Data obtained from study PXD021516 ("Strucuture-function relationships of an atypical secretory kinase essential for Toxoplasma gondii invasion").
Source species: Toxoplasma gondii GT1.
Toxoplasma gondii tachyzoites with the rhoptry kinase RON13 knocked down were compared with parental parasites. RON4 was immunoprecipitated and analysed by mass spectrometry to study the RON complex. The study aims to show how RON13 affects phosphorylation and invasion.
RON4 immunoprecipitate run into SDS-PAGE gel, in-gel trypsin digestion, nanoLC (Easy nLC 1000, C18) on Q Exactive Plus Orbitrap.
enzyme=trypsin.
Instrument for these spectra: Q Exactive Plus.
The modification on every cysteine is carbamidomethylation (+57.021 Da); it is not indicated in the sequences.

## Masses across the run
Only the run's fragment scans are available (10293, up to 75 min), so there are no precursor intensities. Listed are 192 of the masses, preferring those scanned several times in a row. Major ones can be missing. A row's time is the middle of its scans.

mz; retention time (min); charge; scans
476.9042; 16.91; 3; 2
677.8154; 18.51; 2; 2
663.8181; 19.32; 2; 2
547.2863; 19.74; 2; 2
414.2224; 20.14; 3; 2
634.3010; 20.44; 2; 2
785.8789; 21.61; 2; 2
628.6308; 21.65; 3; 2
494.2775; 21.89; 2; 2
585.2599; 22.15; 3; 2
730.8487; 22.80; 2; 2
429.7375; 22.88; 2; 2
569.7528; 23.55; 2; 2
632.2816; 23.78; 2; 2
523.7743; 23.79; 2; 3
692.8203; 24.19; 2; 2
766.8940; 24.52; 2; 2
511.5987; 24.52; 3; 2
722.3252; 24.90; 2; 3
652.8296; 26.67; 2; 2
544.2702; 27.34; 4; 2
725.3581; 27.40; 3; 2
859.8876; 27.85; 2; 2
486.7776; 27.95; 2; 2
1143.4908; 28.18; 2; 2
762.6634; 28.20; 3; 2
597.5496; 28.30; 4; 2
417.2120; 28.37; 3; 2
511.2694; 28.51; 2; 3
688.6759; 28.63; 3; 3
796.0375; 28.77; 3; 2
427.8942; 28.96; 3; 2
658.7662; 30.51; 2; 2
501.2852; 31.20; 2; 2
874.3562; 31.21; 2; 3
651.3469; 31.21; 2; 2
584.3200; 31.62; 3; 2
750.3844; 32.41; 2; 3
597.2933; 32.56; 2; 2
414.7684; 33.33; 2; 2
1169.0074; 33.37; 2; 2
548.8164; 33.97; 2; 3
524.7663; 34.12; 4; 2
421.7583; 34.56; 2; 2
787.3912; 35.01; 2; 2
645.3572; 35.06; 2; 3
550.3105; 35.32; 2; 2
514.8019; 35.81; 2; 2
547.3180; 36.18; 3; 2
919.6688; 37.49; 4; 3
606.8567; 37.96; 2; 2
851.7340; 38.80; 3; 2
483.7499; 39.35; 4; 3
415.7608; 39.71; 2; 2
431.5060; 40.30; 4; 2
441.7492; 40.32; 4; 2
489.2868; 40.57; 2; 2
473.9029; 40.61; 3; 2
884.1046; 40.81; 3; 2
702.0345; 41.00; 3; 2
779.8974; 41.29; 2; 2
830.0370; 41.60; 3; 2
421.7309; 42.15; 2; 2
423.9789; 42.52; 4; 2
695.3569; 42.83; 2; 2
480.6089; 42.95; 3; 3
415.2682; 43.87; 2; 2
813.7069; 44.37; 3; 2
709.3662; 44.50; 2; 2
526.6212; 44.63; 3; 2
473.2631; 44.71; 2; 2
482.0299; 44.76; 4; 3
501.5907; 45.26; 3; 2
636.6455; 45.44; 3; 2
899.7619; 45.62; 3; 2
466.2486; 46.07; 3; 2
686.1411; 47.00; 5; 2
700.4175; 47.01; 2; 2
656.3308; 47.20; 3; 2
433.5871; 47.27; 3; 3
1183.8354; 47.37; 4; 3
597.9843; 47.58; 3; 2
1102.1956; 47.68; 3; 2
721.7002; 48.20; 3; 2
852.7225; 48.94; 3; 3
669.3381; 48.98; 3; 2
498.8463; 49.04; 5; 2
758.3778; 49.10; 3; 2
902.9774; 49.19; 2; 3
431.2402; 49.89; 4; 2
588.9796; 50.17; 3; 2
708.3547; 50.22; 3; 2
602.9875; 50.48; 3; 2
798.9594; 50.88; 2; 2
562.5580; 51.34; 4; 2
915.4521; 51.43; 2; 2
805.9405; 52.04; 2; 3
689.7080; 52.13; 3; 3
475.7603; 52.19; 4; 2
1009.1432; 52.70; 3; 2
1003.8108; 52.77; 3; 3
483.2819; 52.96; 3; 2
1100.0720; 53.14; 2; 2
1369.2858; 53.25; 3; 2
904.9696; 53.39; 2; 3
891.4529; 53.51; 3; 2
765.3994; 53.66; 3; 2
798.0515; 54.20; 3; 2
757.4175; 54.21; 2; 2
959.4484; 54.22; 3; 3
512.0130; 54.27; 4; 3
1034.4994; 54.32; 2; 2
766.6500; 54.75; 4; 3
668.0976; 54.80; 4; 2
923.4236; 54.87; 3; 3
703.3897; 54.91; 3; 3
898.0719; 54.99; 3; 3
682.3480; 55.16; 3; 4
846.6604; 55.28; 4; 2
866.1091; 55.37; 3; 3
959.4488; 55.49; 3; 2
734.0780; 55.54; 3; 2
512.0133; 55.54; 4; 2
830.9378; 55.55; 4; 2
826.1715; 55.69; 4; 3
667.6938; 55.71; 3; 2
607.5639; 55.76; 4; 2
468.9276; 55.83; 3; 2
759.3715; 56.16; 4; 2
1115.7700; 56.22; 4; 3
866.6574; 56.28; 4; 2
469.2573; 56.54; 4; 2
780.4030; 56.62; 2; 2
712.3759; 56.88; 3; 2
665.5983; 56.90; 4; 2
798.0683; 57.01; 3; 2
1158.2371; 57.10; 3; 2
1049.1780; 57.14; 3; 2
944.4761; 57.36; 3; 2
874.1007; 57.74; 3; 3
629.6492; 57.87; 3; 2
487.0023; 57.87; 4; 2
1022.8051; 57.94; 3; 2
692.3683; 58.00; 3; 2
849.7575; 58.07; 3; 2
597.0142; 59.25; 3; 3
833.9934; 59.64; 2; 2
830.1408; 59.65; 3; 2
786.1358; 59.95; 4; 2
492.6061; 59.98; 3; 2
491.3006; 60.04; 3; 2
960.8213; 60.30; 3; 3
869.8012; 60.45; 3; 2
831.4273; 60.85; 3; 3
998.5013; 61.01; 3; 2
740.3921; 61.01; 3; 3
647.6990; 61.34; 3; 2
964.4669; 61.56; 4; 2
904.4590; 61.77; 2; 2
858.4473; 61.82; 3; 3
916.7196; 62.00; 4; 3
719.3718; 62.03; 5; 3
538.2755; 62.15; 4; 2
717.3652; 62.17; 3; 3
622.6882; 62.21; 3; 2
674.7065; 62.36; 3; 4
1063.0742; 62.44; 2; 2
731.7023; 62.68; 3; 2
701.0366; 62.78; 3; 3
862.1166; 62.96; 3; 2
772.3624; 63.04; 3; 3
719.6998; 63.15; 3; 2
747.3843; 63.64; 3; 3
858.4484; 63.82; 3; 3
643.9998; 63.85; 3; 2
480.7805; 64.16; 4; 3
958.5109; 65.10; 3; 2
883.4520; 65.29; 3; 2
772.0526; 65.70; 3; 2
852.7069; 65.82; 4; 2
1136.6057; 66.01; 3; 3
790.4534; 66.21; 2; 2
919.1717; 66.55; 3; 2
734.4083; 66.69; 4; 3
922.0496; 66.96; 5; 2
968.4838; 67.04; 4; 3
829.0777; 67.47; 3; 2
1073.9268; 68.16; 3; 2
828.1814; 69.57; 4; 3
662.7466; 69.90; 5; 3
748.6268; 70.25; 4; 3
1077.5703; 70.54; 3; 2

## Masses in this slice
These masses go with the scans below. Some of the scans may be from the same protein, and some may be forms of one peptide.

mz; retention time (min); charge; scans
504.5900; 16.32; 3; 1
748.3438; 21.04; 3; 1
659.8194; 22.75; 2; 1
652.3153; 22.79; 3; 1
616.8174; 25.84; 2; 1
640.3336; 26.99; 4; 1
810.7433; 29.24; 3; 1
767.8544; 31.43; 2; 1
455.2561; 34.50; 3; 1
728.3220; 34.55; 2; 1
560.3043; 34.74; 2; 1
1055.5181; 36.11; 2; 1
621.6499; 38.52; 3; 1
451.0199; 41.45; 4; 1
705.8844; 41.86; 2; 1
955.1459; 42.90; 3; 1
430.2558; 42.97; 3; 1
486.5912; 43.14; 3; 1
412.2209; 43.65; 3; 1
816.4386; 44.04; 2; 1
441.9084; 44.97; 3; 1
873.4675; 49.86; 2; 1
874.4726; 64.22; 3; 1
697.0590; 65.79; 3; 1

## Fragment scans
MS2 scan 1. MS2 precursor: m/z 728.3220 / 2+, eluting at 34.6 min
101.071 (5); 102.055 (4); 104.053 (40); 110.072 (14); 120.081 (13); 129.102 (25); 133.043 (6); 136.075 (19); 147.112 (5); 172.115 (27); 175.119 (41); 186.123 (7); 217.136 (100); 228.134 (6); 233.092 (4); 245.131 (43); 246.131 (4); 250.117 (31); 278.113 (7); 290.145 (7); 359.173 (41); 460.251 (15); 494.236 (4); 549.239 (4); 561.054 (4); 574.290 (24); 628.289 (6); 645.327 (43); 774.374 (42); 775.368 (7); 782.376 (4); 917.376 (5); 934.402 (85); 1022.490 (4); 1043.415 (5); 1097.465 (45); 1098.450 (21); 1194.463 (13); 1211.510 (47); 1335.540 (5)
First choice: MLNYCEANGLDR
Reliability: 0.99
From: 3-hydroxyisobutyryl-CoA hydrolase (TGGT1_224090, S7UW53)
Fragment assignments:
mz,ion
217.136,a2
934.402,y8
1211.510,y10
1097.465,y9
245.131,b2
645.327,y6
774.374,y7
359.173,b3
175.119,y1
104.053,immonium M
250.117,internal NY-CO
574.290,y5
136.075,immonium Y
460.251,y4
290.145,y2
278.113,internal NY
228.134,internal LN
133.043,immonium C(cam)
917.376,y8-NH3
549.239,y9 2+
102.055,immonium E

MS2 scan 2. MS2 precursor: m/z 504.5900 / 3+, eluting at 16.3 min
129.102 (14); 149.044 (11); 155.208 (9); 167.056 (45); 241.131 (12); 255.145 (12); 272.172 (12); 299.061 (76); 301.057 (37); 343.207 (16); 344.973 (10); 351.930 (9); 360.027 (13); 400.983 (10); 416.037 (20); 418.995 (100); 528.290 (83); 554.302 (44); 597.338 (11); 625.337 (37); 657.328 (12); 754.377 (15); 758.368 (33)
First choice: TRPQAAETEGQAPR
Reliability: 0.99
From: Exportin-T (TGGT1_214830, S7VZE0)
Fragment assignments:
mz,ion
528.290,y5
554.302,b5
625.337,b6
758.368,y7
343.207,y3
754.377,b7
255.145,y2-NH3
272.172,y2
657.328,y6
241.131,b2-NH3

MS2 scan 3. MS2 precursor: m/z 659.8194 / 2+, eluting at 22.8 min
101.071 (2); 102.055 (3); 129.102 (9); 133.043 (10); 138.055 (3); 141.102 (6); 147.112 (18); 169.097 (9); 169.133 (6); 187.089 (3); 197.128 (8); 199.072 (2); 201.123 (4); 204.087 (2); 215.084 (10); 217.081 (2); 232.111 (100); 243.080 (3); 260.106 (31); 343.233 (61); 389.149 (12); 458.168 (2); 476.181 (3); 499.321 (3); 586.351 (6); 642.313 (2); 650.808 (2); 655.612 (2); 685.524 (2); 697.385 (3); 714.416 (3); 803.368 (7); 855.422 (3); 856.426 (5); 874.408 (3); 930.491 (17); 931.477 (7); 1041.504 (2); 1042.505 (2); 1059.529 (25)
First choice: CVESEQSGVPVK
Reliability: 0.99
From: AMP-binding enzyme domain-containing protein (TGGT1_247760, S7WH93)
Fragment assignments:
mz,ion
232.111,a2
343.233,y3
260.106,b2
1059.529,y10
147.112,y1
930.491,y9
389.149,b3
133.043,a1
129.102,y1-H2O
197.128,internal VP
586.351,y6
169.133,internal VP-CO
697.385,y7-NH3
476.181,b4
499.321,y5
714.416,y7
102.055,immonium E
650.808,precursor-H2O 2+
217.081,internal ES
1042.505,y10-NH3
458.168,b4-H2O
101.071,immonium Q
199.072,internal ES-H2O

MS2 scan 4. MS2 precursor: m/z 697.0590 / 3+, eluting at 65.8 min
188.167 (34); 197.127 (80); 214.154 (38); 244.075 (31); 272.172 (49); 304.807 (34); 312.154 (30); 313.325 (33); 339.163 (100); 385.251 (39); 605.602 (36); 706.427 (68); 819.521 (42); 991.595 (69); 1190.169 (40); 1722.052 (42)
First choice: QLNALNVDMVTALHALLPR
Reliability: 0.90
From: 3-hydroxyisobutyryl-CoA hydrolase (TGGT1_224090, S7UW53)
Fragment assignments:
mz,ion
339.163,b3-NH3
991.595,y9
706.427,y6
272.172,y2
819.521,y7
385.251,y3
214.154,a2

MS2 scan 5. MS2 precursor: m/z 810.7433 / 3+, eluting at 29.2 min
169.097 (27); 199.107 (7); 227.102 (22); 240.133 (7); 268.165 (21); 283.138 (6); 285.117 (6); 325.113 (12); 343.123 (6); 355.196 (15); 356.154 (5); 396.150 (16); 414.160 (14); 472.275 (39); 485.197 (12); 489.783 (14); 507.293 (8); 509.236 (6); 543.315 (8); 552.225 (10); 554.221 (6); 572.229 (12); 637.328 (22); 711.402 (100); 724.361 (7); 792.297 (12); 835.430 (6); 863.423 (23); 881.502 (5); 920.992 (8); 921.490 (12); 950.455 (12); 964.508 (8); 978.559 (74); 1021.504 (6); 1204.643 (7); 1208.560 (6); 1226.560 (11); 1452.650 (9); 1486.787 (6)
First choice: ESGSAASPEKPANPEPAVPAAPVEK
Reliability: 0.90
From: Uncharacterized protein (TGGT1_310420, S7UTB2)
Fragment assignments:
mz,ion
711.402,y7
978.559,y10
472.275,y4
169.097,internal PA
637.328,internal PEKPAN
227.102,internal PE
268.165,internal PAV
355.196,internal PEK
489.783,y10 2+
414.160,b5-H2O
572.229,b7-H2O
485.197,b6-H2O
921.490,y18 2+ iso1
1226.560,b13
1452.650,b15
507.293,internal PAVPAA
920.992,y18 2+
543.315,y5
964.508,y19 2+
199.107,internal PE-CO
240.133,internal PAA
1486.787,y15
343.123,b4-H2O
509.236,internal PANPE
1208.560,b13-H2O
283.138,internal PAN
881.502,y9

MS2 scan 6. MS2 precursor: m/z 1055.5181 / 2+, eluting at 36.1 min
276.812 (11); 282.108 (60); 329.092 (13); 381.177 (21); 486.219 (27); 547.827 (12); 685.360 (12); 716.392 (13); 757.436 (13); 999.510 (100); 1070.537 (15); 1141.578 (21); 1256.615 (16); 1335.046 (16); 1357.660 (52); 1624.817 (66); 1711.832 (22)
First choice: DPSVSPAVTDAAPGEAEGVAAAK
Reliability: 0.90
From: Nuclear factor NF4 (TGGT1_205580, A0A125YNJ4)
Fragment assignments:
mz,ion
999.510,y11
1624.817,y18
282.108,b3-H2O
1357.660,y15
486.219,b5
1711.832,y19
1141.578,y13
381.177,b4-H2O
1256.615,y14
1070.537,y12
716.392,y8

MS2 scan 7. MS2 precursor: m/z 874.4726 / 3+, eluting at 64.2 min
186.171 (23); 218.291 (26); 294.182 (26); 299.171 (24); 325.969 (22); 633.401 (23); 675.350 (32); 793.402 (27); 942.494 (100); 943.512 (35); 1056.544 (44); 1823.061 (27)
First choice: AINIGVVQAMVEVLQNPAVSNPTTR
Reliability: 0.60
From: Armadillo/beta-catenin family repeat-containing protein (TGGT1_294770, A0A125YN21), if the peptide is right
Fragment assignments:
mz,ion
942.494,y9
1056.544,y10
675.350,y6
299.171,b3

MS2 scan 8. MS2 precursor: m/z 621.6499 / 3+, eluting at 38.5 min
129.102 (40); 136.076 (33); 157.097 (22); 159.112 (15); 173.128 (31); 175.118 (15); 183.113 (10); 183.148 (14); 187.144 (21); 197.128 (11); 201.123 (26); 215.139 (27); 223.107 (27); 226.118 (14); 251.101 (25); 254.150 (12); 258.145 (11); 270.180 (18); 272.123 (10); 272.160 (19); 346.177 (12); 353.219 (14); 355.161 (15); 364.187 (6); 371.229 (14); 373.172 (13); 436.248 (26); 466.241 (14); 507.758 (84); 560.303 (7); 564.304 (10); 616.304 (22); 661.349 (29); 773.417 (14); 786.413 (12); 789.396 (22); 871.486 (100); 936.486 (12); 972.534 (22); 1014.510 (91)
First choice: GDVTLSYLPQSHVYQR
Reliability: 0.90
From: AMP-binding enzyme domain-containing protein (TGGT1_247760, S7WH93)
Fragment assignments:
mz,ion
1014.510,y8
507.758,y8 2+
136.076,immonium Y
789.396,y6
175.118,y1
355.161,b4-H2O
466.241,y3
373.172,b4
346.177,internal LSY-H2O
272.123,b3
564.304,y9 2+
364.187,internal LSY

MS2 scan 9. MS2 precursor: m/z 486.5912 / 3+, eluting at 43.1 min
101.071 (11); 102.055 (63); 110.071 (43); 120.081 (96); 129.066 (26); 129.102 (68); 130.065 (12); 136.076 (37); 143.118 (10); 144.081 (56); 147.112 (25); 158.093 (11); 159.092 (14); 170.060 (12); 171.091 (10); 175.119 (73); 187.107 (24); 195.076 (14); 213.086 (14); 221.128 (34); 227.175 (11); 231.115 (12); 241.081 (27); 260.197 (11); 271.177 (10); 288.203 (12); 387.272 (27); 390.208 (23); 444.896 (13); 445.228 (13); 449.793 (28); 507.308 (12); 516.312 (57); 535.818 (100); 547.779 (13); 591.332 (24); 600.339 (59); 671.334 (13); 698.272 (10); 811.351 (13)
First choice: EEEGDRLLEVLR
Reliability: 0.99
From: 3-hydroxyisobutyryl-CoA hydrolase (TGGT1_224090, S7UW53)
Fragment assignments:
mz,ion
535.818,y9 2+
175.119,y1
102.055,a1
600.339,y10 2+
516.312,y4
449.793,y7 2+
387.272,y3
241.081,b2-H2O
591.332,y10-H2O 2+
811.351,b7-H2O
507.308,y8 2+
288.203,y2
227.175,internal LL
158.093,y1-NH3
698.272,b6-H2O
271.177,y2-NH3

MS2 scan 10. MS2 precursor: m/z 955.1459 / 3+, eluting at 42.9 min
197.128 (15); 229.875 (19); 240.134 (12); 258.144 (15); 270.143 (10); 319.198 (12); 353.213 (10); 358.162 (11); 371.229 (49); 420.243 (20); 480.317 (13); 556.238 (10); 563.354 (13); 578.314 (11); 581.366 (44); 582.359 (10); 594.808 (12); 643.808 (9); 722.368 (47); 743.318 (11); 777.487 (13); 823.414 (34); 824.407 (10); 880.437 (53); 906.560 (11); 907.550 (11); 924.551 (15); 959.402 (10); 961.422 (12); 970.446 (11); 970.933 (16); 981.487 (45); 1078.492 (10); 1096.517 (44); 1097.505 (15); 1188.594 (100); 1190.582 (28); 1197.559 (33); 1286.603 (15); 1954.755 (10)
First choice: EKLPLPVFPATSQEETDTGTGSSATTAK
Reliability: 0.99
From: AMP-binding enzyme domain-containing protein (TGGT1_247760, S7WH93)
Fragment assignments:
mz,ion
880.437,y10
371.229,b3
722.368,y8
981.487,y11
1096.517,y12
581.366,b5
823.414,y9
1197.559,y13
420.243,y4
197.128,internal PV
924.551,b8
258.144,b2
777.487,b7
563.354,b5-H2O
240.134,b2-H2O
319.198,y3
970.446,y20 2+
578.314,y6
1078.492,y12-H2O
270.143,internal PAT

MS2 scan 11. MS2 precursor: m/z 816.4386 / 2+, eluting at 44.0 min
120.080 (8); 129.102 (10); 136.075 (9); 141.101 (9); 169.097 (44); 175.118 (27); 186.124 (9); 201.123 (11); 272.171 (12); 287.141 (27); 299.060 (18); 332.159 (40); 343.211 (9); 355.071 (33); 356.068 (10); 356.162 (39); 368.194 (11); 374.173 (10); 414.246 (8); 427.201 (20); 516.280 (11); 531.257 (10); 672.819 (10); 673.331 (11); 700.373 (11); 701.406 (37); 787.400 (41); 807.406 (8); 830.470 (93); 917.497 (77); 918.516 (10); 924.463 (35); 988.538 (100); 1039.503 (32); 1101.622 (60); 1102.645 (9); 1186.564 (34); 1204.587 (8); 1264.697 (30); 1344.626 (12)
First choice: GAAPAYLASPLAISSSR
Reliability: 0.90
From: Armadillo/beta-catenin family repeat-containing protein (TGGT1_294770, A0A125YN21)
Fragment assignments:
mz,ion
988.538,y10
830.470,y8
917.497,y9
1101.622,y11
169.097,internal AP
332.159,y3-NH3
1264.697,y12
175.118,y1
516.280,internal PAYLA
201.123,internal IS
368.194,b5
531.257,b6
141.101,internal AP-CO
136.075,immonium Y

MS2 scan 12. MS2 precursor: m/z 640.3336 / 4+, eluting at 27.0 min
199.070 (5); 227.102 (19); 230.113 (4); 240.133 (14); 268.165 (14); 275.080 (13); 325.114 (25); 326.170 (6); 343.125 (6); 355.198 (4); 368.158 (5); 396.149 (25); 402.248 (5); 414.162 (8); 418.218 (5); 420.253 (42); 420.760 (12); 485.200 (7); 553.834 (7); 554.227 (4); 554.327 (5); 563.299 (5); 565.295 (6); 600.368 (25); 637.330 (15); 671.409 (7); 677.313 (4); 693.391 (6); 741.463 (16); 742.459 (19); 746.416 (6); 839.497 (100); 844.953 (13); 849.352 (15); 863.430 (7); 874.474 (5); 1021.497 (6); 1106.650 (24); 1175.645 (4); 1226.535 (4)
Compared with scan 5, the neutral mass is about 128.10 Da heavier. Moved by the same mass, divided by the ion's charge: scan 5's y4 to 600.368 (y5 here), y5 to 671.409 (y6 here), y7 to 839.497 (y8 here), y10 to 1106.650 (y11 here), y10 2+ to 553.834 (y11 2+ here).
First choice: ESGSAASPEKPANPEPAVPAAPVEKK
Reliability: 0.60
From: Uncharacterized protein (TGGT1_310420, S7UTB2), if the peptide is right
Fragment assignments:
mz,ion
839.497,y8
420.253,y8 2+
600.368,y5
1106.650,y11
227.102,internal PE
742.459,y7
637.330,internal PEKPAN
240.133,internal PAA
268.165,internal PAV
414.162,b5-H2O
553.834,y11 2+
671.409,y6
485.200,b6-H2O
343.125,b4-H2O
326.170,internal PVE
565.295,internal PAAPVE
199.070,b2-H2O
355.198,internal PEK
230.113,internal SAA

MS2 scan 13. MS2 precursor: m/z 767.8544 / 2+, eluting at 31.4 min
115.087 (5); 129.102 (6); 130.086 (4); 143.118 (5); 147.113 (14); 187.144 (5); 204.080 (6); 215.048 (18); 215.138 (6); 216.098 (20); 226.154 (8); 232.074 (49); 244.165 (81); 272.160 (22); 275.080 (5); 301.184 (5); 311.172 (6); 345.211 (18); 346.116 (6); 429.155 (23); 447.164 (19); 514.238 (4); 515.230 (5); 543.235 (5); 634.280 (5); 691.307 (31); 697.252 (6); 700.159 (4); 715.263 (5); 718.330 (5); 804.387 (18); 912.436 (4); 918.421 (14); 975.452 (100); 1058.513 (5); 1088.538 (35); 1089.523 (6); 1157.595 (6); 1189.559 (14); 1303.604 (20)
First choice: ACNTLGNLGCETPK
Reliability: 0.99
From: Armadillo/beta-catenin family repeat-containing protein (TGGT1_294770, A0A125YN21)
Fragment assignments:
mz,ion
975.452,y9
244.165,y2
232.074,b2
1088.538,y10
691.307,y6
429.155,b4-H2O
272.160,internal TLG
216.098,internal NT
447.164,b4
804.387,y7
345.211,y3
918.421,y8
147.113,y1
226.154,y2-H2O
129.102,y1-H2O
215.138,internal TL
346.116,b3
204.080,a2
275.080,internal CN
634.280,y5
187.144,internal TL-CO
130.086,y1-NH3

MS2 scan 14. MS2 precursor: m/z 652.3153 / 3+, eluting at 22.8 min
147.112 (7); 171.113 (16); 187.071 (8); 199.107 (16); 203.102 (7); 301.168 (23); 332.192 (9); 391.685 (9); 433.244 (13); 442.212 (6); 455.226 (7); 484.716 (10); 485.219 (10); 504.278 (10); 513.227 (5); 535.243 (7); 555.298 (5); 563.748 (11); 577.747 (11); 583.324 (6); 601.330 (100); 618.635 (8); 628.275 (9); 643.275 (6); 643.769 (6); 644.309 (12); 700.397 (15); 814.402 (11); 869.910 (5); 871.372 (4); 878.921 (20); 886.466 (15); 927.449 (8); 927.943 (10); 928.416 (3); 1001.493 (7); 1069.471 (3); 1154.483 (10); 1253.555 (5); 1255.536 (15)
First choice: TPEARPACADGEVPATGQK
Reliability: 0.99
From: AMP-binding enzyme domain-containing protein (TGGT1_247760, S7WH93)
Fragment assignments:
mz,ion
601.330,y6
301.168,y6 2+
878.921,y17 2+
171.113,a2
199.107,b2
1255.536,b12
700.397,y7
886.466,y9
433.244,y4
814.402,y16 2+
563.748,b11 2+
927.943,y18 2+ iso1
504.278,y5
628.275,b12 2+
332.192,y3
618.635,y18 3+
927.449,y18 2+
187.071,internal AD
147.112,y1
535.243,b10 2+
1001.493,y10
455.226,internal PATGQ
442.212,b8 2+
583.324,y6-H2O
555.298,b5
869.910,y17-H2O 2+
1069.471,b10

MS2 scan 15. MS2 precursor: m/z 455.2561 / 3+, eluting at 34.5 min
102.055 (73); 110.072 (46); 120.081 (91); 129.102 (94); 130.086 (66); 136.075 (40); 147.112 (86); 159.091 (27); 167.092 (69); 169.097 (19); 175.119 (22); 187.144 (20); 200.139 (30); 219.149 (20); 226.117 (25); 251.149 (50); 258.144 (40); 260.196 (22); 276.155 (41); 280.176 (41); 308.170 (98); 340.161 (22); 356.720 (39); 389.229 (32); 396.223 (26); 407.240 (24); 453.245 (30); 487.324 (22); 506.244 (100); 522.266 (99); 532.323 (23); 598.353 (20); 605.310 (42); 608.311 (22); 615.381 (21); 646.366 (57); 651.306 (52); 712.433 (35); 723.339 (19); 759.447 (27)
First choice: LHPALNLVTEEK
Reliability: 0.99
From: AMP-binding enzyme domain-containing protein (TGGT1_247760, S7WH93)
Fragment assignments:
mz,ion
506.244,y4
129.102,y1-H2O
147.112,y1
102.055,immonium E
130.086,y1-NH3
646.366,b6
251.149,b2
110.072,immonium H
605.310,y5
276.155,y2
258.144,y2-H2O
759.447,b7
396.223,internal PALN
532.323,b5

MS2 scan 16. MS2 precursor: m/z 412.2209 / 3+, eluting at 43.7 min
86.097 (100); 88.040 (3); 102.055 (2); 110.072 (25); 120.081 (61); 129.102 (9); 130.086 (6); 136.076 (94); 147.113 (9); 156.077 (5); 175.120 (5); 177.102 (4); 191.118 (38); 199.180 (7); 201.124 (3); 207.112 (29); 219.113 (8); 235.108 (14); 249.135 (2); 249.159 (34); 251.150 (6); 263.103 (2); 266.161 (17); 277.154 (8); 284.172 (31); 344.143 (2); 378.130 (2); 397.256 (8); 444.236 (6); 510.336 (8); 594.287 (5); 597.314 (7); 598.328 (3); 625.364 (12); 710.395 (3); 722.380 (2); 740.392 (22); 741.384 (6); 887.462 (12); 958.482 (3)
First choice: LYAFDDLIHK
Reliability: 0.99
From: AMP-binding enzyme domain-containing protein (TGGT1_247760, S7WH93)
Fragment assignments:
mz,ion
86.097,immonium L/I
136.076,immonium Y
120.081,immonium F
191.118,internal AF-CO
249.159,a2
284.172,y2
207.112,internal YA-CO
110.072,immonium H
740.392,y6
266.161,y2-H2O
235.108,internal YA
887.462,y7
625.364,y5
129.102,y1-H2O
147.113,y1
219.113,internal AF
277.154,b2
397.256,y3
510.336,y4
444.236,y7 2+
251.150,internal IH
130.086,y1-NH3
88.040,immonium D
722.380,y6-H2O
378.130,internal FDD
263.103,internal FD
344.143,internal DDL

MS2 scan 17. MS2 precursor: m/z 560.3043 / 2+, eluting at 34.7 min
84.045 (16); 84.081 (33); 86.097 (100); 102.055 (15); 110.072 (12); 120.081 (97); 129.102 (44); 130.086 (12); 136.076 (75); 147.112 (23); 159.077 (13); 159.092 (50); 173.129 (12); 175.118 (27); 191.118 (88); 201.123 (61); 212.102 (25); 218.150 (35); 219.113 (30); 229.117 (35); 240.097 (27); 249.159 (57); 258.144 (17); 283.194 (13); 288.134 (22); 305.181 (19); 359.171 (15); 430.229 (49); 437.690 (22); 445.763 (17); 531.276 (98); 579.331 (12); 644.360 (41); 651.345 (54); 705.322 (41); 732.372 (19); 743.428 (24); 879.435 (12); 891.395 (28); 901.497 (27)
First choice: AFSAVIPESAK
Reliability: 0.99
From: Nuclear factor NF4 (TGGT1_205580, A0A125YNJ4)
Fragment assignments:
mz,ion
86.097,immonium L/I
531.276,y5
120.081,immonium F
191.118,a2
201.123,y2-NH3
129.102,y1-H2O
644.360,y6
218.150,y2
84.081,immonium K-NH3
219.113,b2
901.497,y9
743.428,y7
147.112,y1
288.134,b3-H2O
305.181,y3
258.144,internal SAV
84.045,immonium E-H2O
359.171,b4-H2O
102.055,immonium E
159.077,internal SA
130.086,y1-NH3

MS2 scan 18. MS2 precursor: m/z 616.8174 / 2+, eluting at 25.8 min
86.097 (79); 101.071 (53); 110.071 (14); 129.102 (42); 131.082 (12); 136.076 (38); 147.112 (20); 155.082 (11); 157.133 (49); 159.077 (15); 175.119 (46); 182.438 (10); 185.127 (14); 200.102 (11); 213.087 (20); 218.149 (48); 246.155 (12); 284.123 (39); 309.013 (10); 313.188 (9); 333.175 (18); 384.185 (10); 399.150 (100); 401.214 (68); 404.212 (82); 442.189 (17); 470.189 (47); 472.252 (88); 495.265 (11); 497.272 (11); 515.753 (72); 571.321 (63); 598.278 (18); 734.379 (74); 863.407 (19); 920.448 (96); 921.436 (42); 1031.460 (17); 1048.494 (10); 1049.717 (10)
First choice: LAQGEYVAPER
Reliability: 0.99
From: AMP-binding enzyme domain-containing protein (TGGT1_247760, S7WH93)
Fragment assignments:
mz,ion
920.448,y8
472.252,y4
86.097,immonium L/I
734.379,y6
515.753,y9-H2O 2+
401.214,y3
571.321,y5
101.071,immonium Q
157.133,a2
175.119,y1
136.076,immonium Y
185.127,b2
200.102,internal AQ
384.185,y3-NH3
313.188,b3

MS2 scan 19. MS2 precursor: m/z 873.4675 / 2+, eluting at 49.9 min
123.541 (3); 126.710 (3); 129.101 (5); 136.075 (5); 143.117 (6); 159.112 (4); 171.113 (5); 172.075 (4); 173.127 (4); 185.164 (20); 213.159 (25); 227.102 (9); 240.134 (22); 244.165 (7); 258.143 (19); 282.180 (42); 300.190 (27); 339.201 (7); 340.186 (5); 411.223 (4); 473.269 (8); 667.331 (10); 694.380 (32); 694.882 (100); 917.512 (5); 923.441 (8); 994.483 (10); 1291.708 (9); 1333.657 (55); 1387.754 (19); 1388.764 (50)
First choice: IVSLPELAYDATGATPK
Reliability: 0.90
From: AMP-binding enzyme domain-containing protein (TGGT1_247760, S7WH93)
Fragment assignments:
mz,ion
1333.657,y13
282.180,b3-H2O
300.190,b3
213.159,b2
185.164,a2
994.483,y10
667.331,y13 2+
227.102,internal PE
923.441,y9
473.269,y5
244.165,y2
340.186,internal LPE
129.101,y1-H2O
136.075,immonium Y
411.223,internal PELA

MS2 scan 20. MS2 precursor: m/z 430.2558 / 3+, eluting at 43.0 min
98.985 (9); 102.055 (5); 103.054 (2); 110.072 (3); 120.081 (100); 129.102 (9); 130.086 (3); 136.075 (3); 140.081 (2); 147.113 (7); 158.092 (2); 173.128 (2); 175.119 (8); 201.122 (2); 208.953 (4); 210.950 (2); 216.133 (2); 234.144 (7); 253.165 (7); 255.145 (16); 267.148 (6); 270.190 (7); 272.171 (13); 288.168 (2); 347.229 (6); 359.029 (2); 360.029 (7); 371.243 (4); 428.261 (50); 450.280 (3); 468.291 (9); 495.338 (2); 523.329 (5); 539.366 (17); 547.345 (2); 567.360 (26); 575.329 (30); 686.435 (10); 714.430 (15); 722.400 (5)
First choice: LRPTVFFGVPR
Reliability: 0.99
From: AMP-binding enzyme domain-containing protein (TGGT1_247760, S7WH93)
Fragment assignments:
mz,ion
120.081,immonium F
428.261,y4
575.329,y5
567.360,b5
539.366,a5
255.145,y2-NH3
714.430,b6
272.171,y2
686.435,a6
468.291,b4
175.119,y1
253.165,b2-NH3
270.190,b2
722.400,y6
371.243,y3
450.280,b4-H2O
288.168,y5 2+
173.128,internal TV-CO
158.092,y1-NH3
201.122,internal TV

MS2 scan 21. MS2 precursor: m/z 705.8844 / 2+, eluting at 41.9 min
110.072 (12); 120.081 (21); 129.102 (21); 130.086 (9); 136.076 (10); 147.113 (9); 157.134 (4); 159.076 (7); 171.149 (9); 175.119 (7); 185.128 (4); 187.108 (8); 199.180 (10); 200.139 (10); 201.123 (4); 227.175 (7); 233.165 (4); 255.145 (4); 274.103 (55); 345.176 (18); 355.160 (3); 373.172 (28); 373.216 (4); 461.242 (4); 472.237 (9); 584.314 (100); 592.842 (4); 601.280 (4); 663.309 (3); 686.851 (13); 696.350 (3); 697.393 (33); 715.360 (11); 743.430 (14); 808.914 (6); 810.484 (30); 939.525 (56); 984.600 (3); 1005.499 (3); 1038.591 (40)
First choice: TGDVVELLPSGAPR
Reliability: 0.99
From: AMP-binding enzyme domain-containing protein (TGGT1_247760, S7WH93)
Fragment assignments:
mz,ion
584.314,y6
939.525,y9
274.103,b3
1038.591,y10
697.393,y7
810.484,y8
373.172,b4
345.176,a4
199.180,internal LL-CO
472.237,b5
159.076,b2
175.119,y1
227.175,internal LL
255.145,y2-NH3
601.280,b6
696.350,b7-H2O
355.160,b4-H2O

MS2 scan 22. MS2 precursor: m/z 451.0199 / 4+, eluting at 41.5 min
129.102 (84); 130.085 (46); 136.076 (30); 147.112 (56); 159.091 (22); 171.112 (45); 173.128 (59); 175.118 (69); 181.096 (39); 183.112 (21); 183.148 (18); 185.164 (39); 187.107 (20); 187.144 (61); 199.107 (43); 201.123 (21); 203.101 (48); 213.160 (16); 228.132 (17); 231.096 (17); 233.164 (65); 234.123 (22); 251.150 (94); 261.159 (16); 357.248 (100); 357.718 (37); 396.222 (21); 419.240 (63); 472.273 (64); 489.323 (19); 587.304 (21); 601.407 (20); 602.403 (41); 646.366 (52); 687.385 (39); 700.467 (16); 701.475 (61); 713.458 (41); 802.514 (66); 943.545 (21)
Compared with scan 15, the neutral mass is about 437.30 Da heavier. Shared peaks include that scan's b2, b6 and y1. Shifted by that mass: that scan's y2 to 713.458 (y6 here), y4 to 943.545 (y8 here).
First choice: LHPALNLVTEEKVPLK
Reliability: 0.90
From: AMP-binding enzyme domain-containing protein (TGGT1_247760, S7WH93)
Fragment assignments:
mz,ion
357.248,y3
251.150,b2
129.102,y1-H2O
472.273,y8 2+
419.240,b4
147.112,y1
646.366,b6
130.085,y1-NH3
713.458,y6
396.222,internal PALN
943.545,y8

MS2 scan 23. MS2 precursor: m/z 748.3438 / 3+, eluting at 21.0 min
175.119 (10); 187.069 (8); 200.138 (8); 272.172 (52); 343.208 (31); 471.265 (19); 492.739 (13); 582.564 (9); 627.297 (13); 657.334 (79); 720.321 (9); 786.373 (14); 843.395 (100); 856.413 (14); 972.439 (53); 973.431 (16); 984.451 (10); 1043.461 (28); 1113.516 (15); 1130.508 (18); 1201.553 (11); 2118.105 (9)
First choice: KAPGTGESGAQESAEGEGEQAPR
Reliability: 0.99
From: Transcription initiation factor TFIID subunit TAF5 (TGGT1_318260, S7UKI4)
Fragment assignments:
mz,ion
843.395,y8
657.334,y6
972.439,y9
272.172,y2
343.208,y3
1043.461,y10
471.265,y4
1130.508,y11
1113.516,b12
856.413,b10
786.373,y7
627.297,b14-H2O 2+
492.739,b11 2+
175.119,y1
720.321,b16-H2O 2+
200.138,b2
187.069,internal GE

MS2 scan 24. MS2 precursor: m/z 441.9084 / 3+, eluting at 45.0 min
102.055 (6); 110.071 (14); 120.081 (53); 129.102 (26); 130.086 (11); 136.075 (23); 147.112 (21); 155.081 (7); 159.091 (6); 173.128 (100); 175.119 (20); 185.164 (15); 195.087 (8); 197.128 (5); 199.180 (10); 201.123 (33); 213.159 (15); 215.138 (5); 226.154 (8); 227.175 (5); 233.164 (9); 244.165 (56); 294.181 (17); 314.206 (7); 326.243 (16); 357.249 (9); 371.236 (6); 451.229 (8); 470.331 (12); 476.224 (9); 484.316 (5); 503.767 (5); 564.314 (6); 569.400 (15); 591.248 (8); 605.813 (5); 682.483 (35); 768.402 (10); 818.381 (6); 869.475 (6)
First choice: LFGHEYALVFK
Reliability: 0.99
From: 3-hydroxyisobutyryl-CoA hydrolase (TGGT1_224090, S7UW53)
Fragment assignments:
mz,ion
120.081,immonium F
129.102,y1-H2O
136.075,immonium Y
147.112,y1
294.181,y2
110.071,immonium H
130.086,y1-NH3
233.164,a2
818.381,b7
869.475,y7
102.055,immonium E
197.128,y3 2+
503.767,y8 2+
605.813,y10 2+

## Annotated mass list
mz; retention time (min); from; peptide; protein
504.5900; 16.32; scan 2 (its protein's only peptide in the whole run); TRPQAAETEGQAPR; Exportin-T (S7VZE0) (rests on one peptide)
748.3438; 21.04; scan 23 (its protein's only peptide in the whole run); KAPGTGESGAQESAEGEGEQAPR; Transcription initiation factor TFIID subunit TAF5 (S7UKI4) (rests on one peptide)
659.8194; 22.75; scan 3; CVESEQSGVPVK; AMP-binding enzyme domain-containing protein (S7WH93)
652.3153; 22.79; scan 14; TPEARPACADGEVPATGQK; AMP-binding enzyme domain-containing protein (S7WH93)
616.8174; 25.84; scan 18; LAQGEYVAPER; AMP-binding enzyme domain-containing protein (S7WH93)
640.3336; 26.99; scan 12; ESGSAASPEKPANPEPAVPAAPVEKK (uncertain); Uncharacterized protein (S7UTB2), if the peptide is right
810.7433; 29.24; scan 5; ESGSAASPEKPANPEPAVPAAPVEK; Uncharacterized protein (S7UTB2)
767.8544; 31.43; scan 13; ACNTLGNLGCETPK; Armadillo/beta-catenin family repeat-containing protein (A0A125YN21)
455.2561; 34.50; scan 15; LHPALNLVTEEK; AMP-binding enzyme domain-containing protein (S7WH93)
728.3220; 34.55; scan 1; MLNYCEANGLDR; 3-hydroxyisobutyryl-CoA hydrolase (S7UW53)
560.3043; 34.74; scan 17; AFSAVIPESAK; Nuclear factor NF4 (A0A125YNJ4)
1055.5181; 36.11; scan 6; DPSVSPAVTDAAPGEAEGVAAAK; Nuclear factor NF4 (A0A125YNJ4)
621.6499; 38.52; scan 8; GDVTLSYLPQSHVYQR; AMP-binding enzyme domain-containing protein (S7WH93)
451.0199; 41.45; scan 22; LHPALNLVTEEKVPLK; AMP-binding enzyme domain-containing protein (S7WH93)
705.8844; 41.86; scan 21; TGDVVELLPSGAPR; AMP-binding enzyme domain-containing protein (S7WH93)
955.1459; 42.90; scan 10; EKLPLPVFPATSQEETDTGTGSSATTAK; AMP-binding enzyme domain-containing protein (S7WH93)
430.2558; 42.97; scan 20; LRPTVFFGVPR; AMP-binding enzyme domain-containing protein (S7WH93)
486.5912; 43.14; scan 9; EEEGDRLLEVLR; 3-hydroxyisobutyryl-CoA hydrolase (S7UW53)
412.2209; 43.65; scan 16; LYAFDDLIHK; AMP-binding enzyme domain-containing protein (S7WH93)
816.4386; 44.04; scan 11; GAAPAYLASPLAISSSR; Armadillo/beta-catenin family repeat-containing protein (A0A125YN21)
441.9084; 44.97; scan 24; LFGHEYALVFK; 3-hydroxyisobutyryl-CoA hydrolase (S7UW53)
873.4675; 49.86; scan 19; IVSLPELAYDATGATPK; AMP-binding enzyme domain-containing protein (S7WH93)
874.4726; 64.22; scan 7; AINIGVVQAMVEVLQNPAVSNPTTR (uncertain); Armadillo/beta-catenin family repeat-containing protein (A0A125YN21), if the peptide is right
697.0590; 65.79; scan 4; QLNALNVDMVTALHALLPR; 3-hydroxyisobutyryl-CoA hydrolase (S7UW53)

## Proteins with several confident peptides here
- Scans 1, 4, 9 and 24: 4 peptides of 3-hydroxyisobutyryl-CoA hydrolase (TGGT1_224090, S7UW53). These scans cover residues 152-170, 210-220, 460-471 and 521-532 of its 536 residues.
- Scans 3, 8, 10, 14, 15, 16, 18, 19, 20, 21 and 22: 11 peptides of AMP-binding enzyme domain-containing protein (TGGT1_247760, S7WH93). These scans cover residues 47-58, 94-140, 294-309, 332-341, 399-414, 444-454, 578-594, 627-640 and 651-661 of its 793 residues.
- Scans 6 and 17: 2 peptides of Nuclear factor NF4 (TGGT1_205580, A0A125YNJ4). These scans cover residues 93-103 and 345-367 of its 497 residues.
- Scans 11 and 13: 2 peptides of Armadillo/beta-catenin family repeat-containing protein (TGGT1_294770, A0A125YN21). These scans cover residues 469-482 and 563-579 of its 710 residues. Scan 7 may belong here too.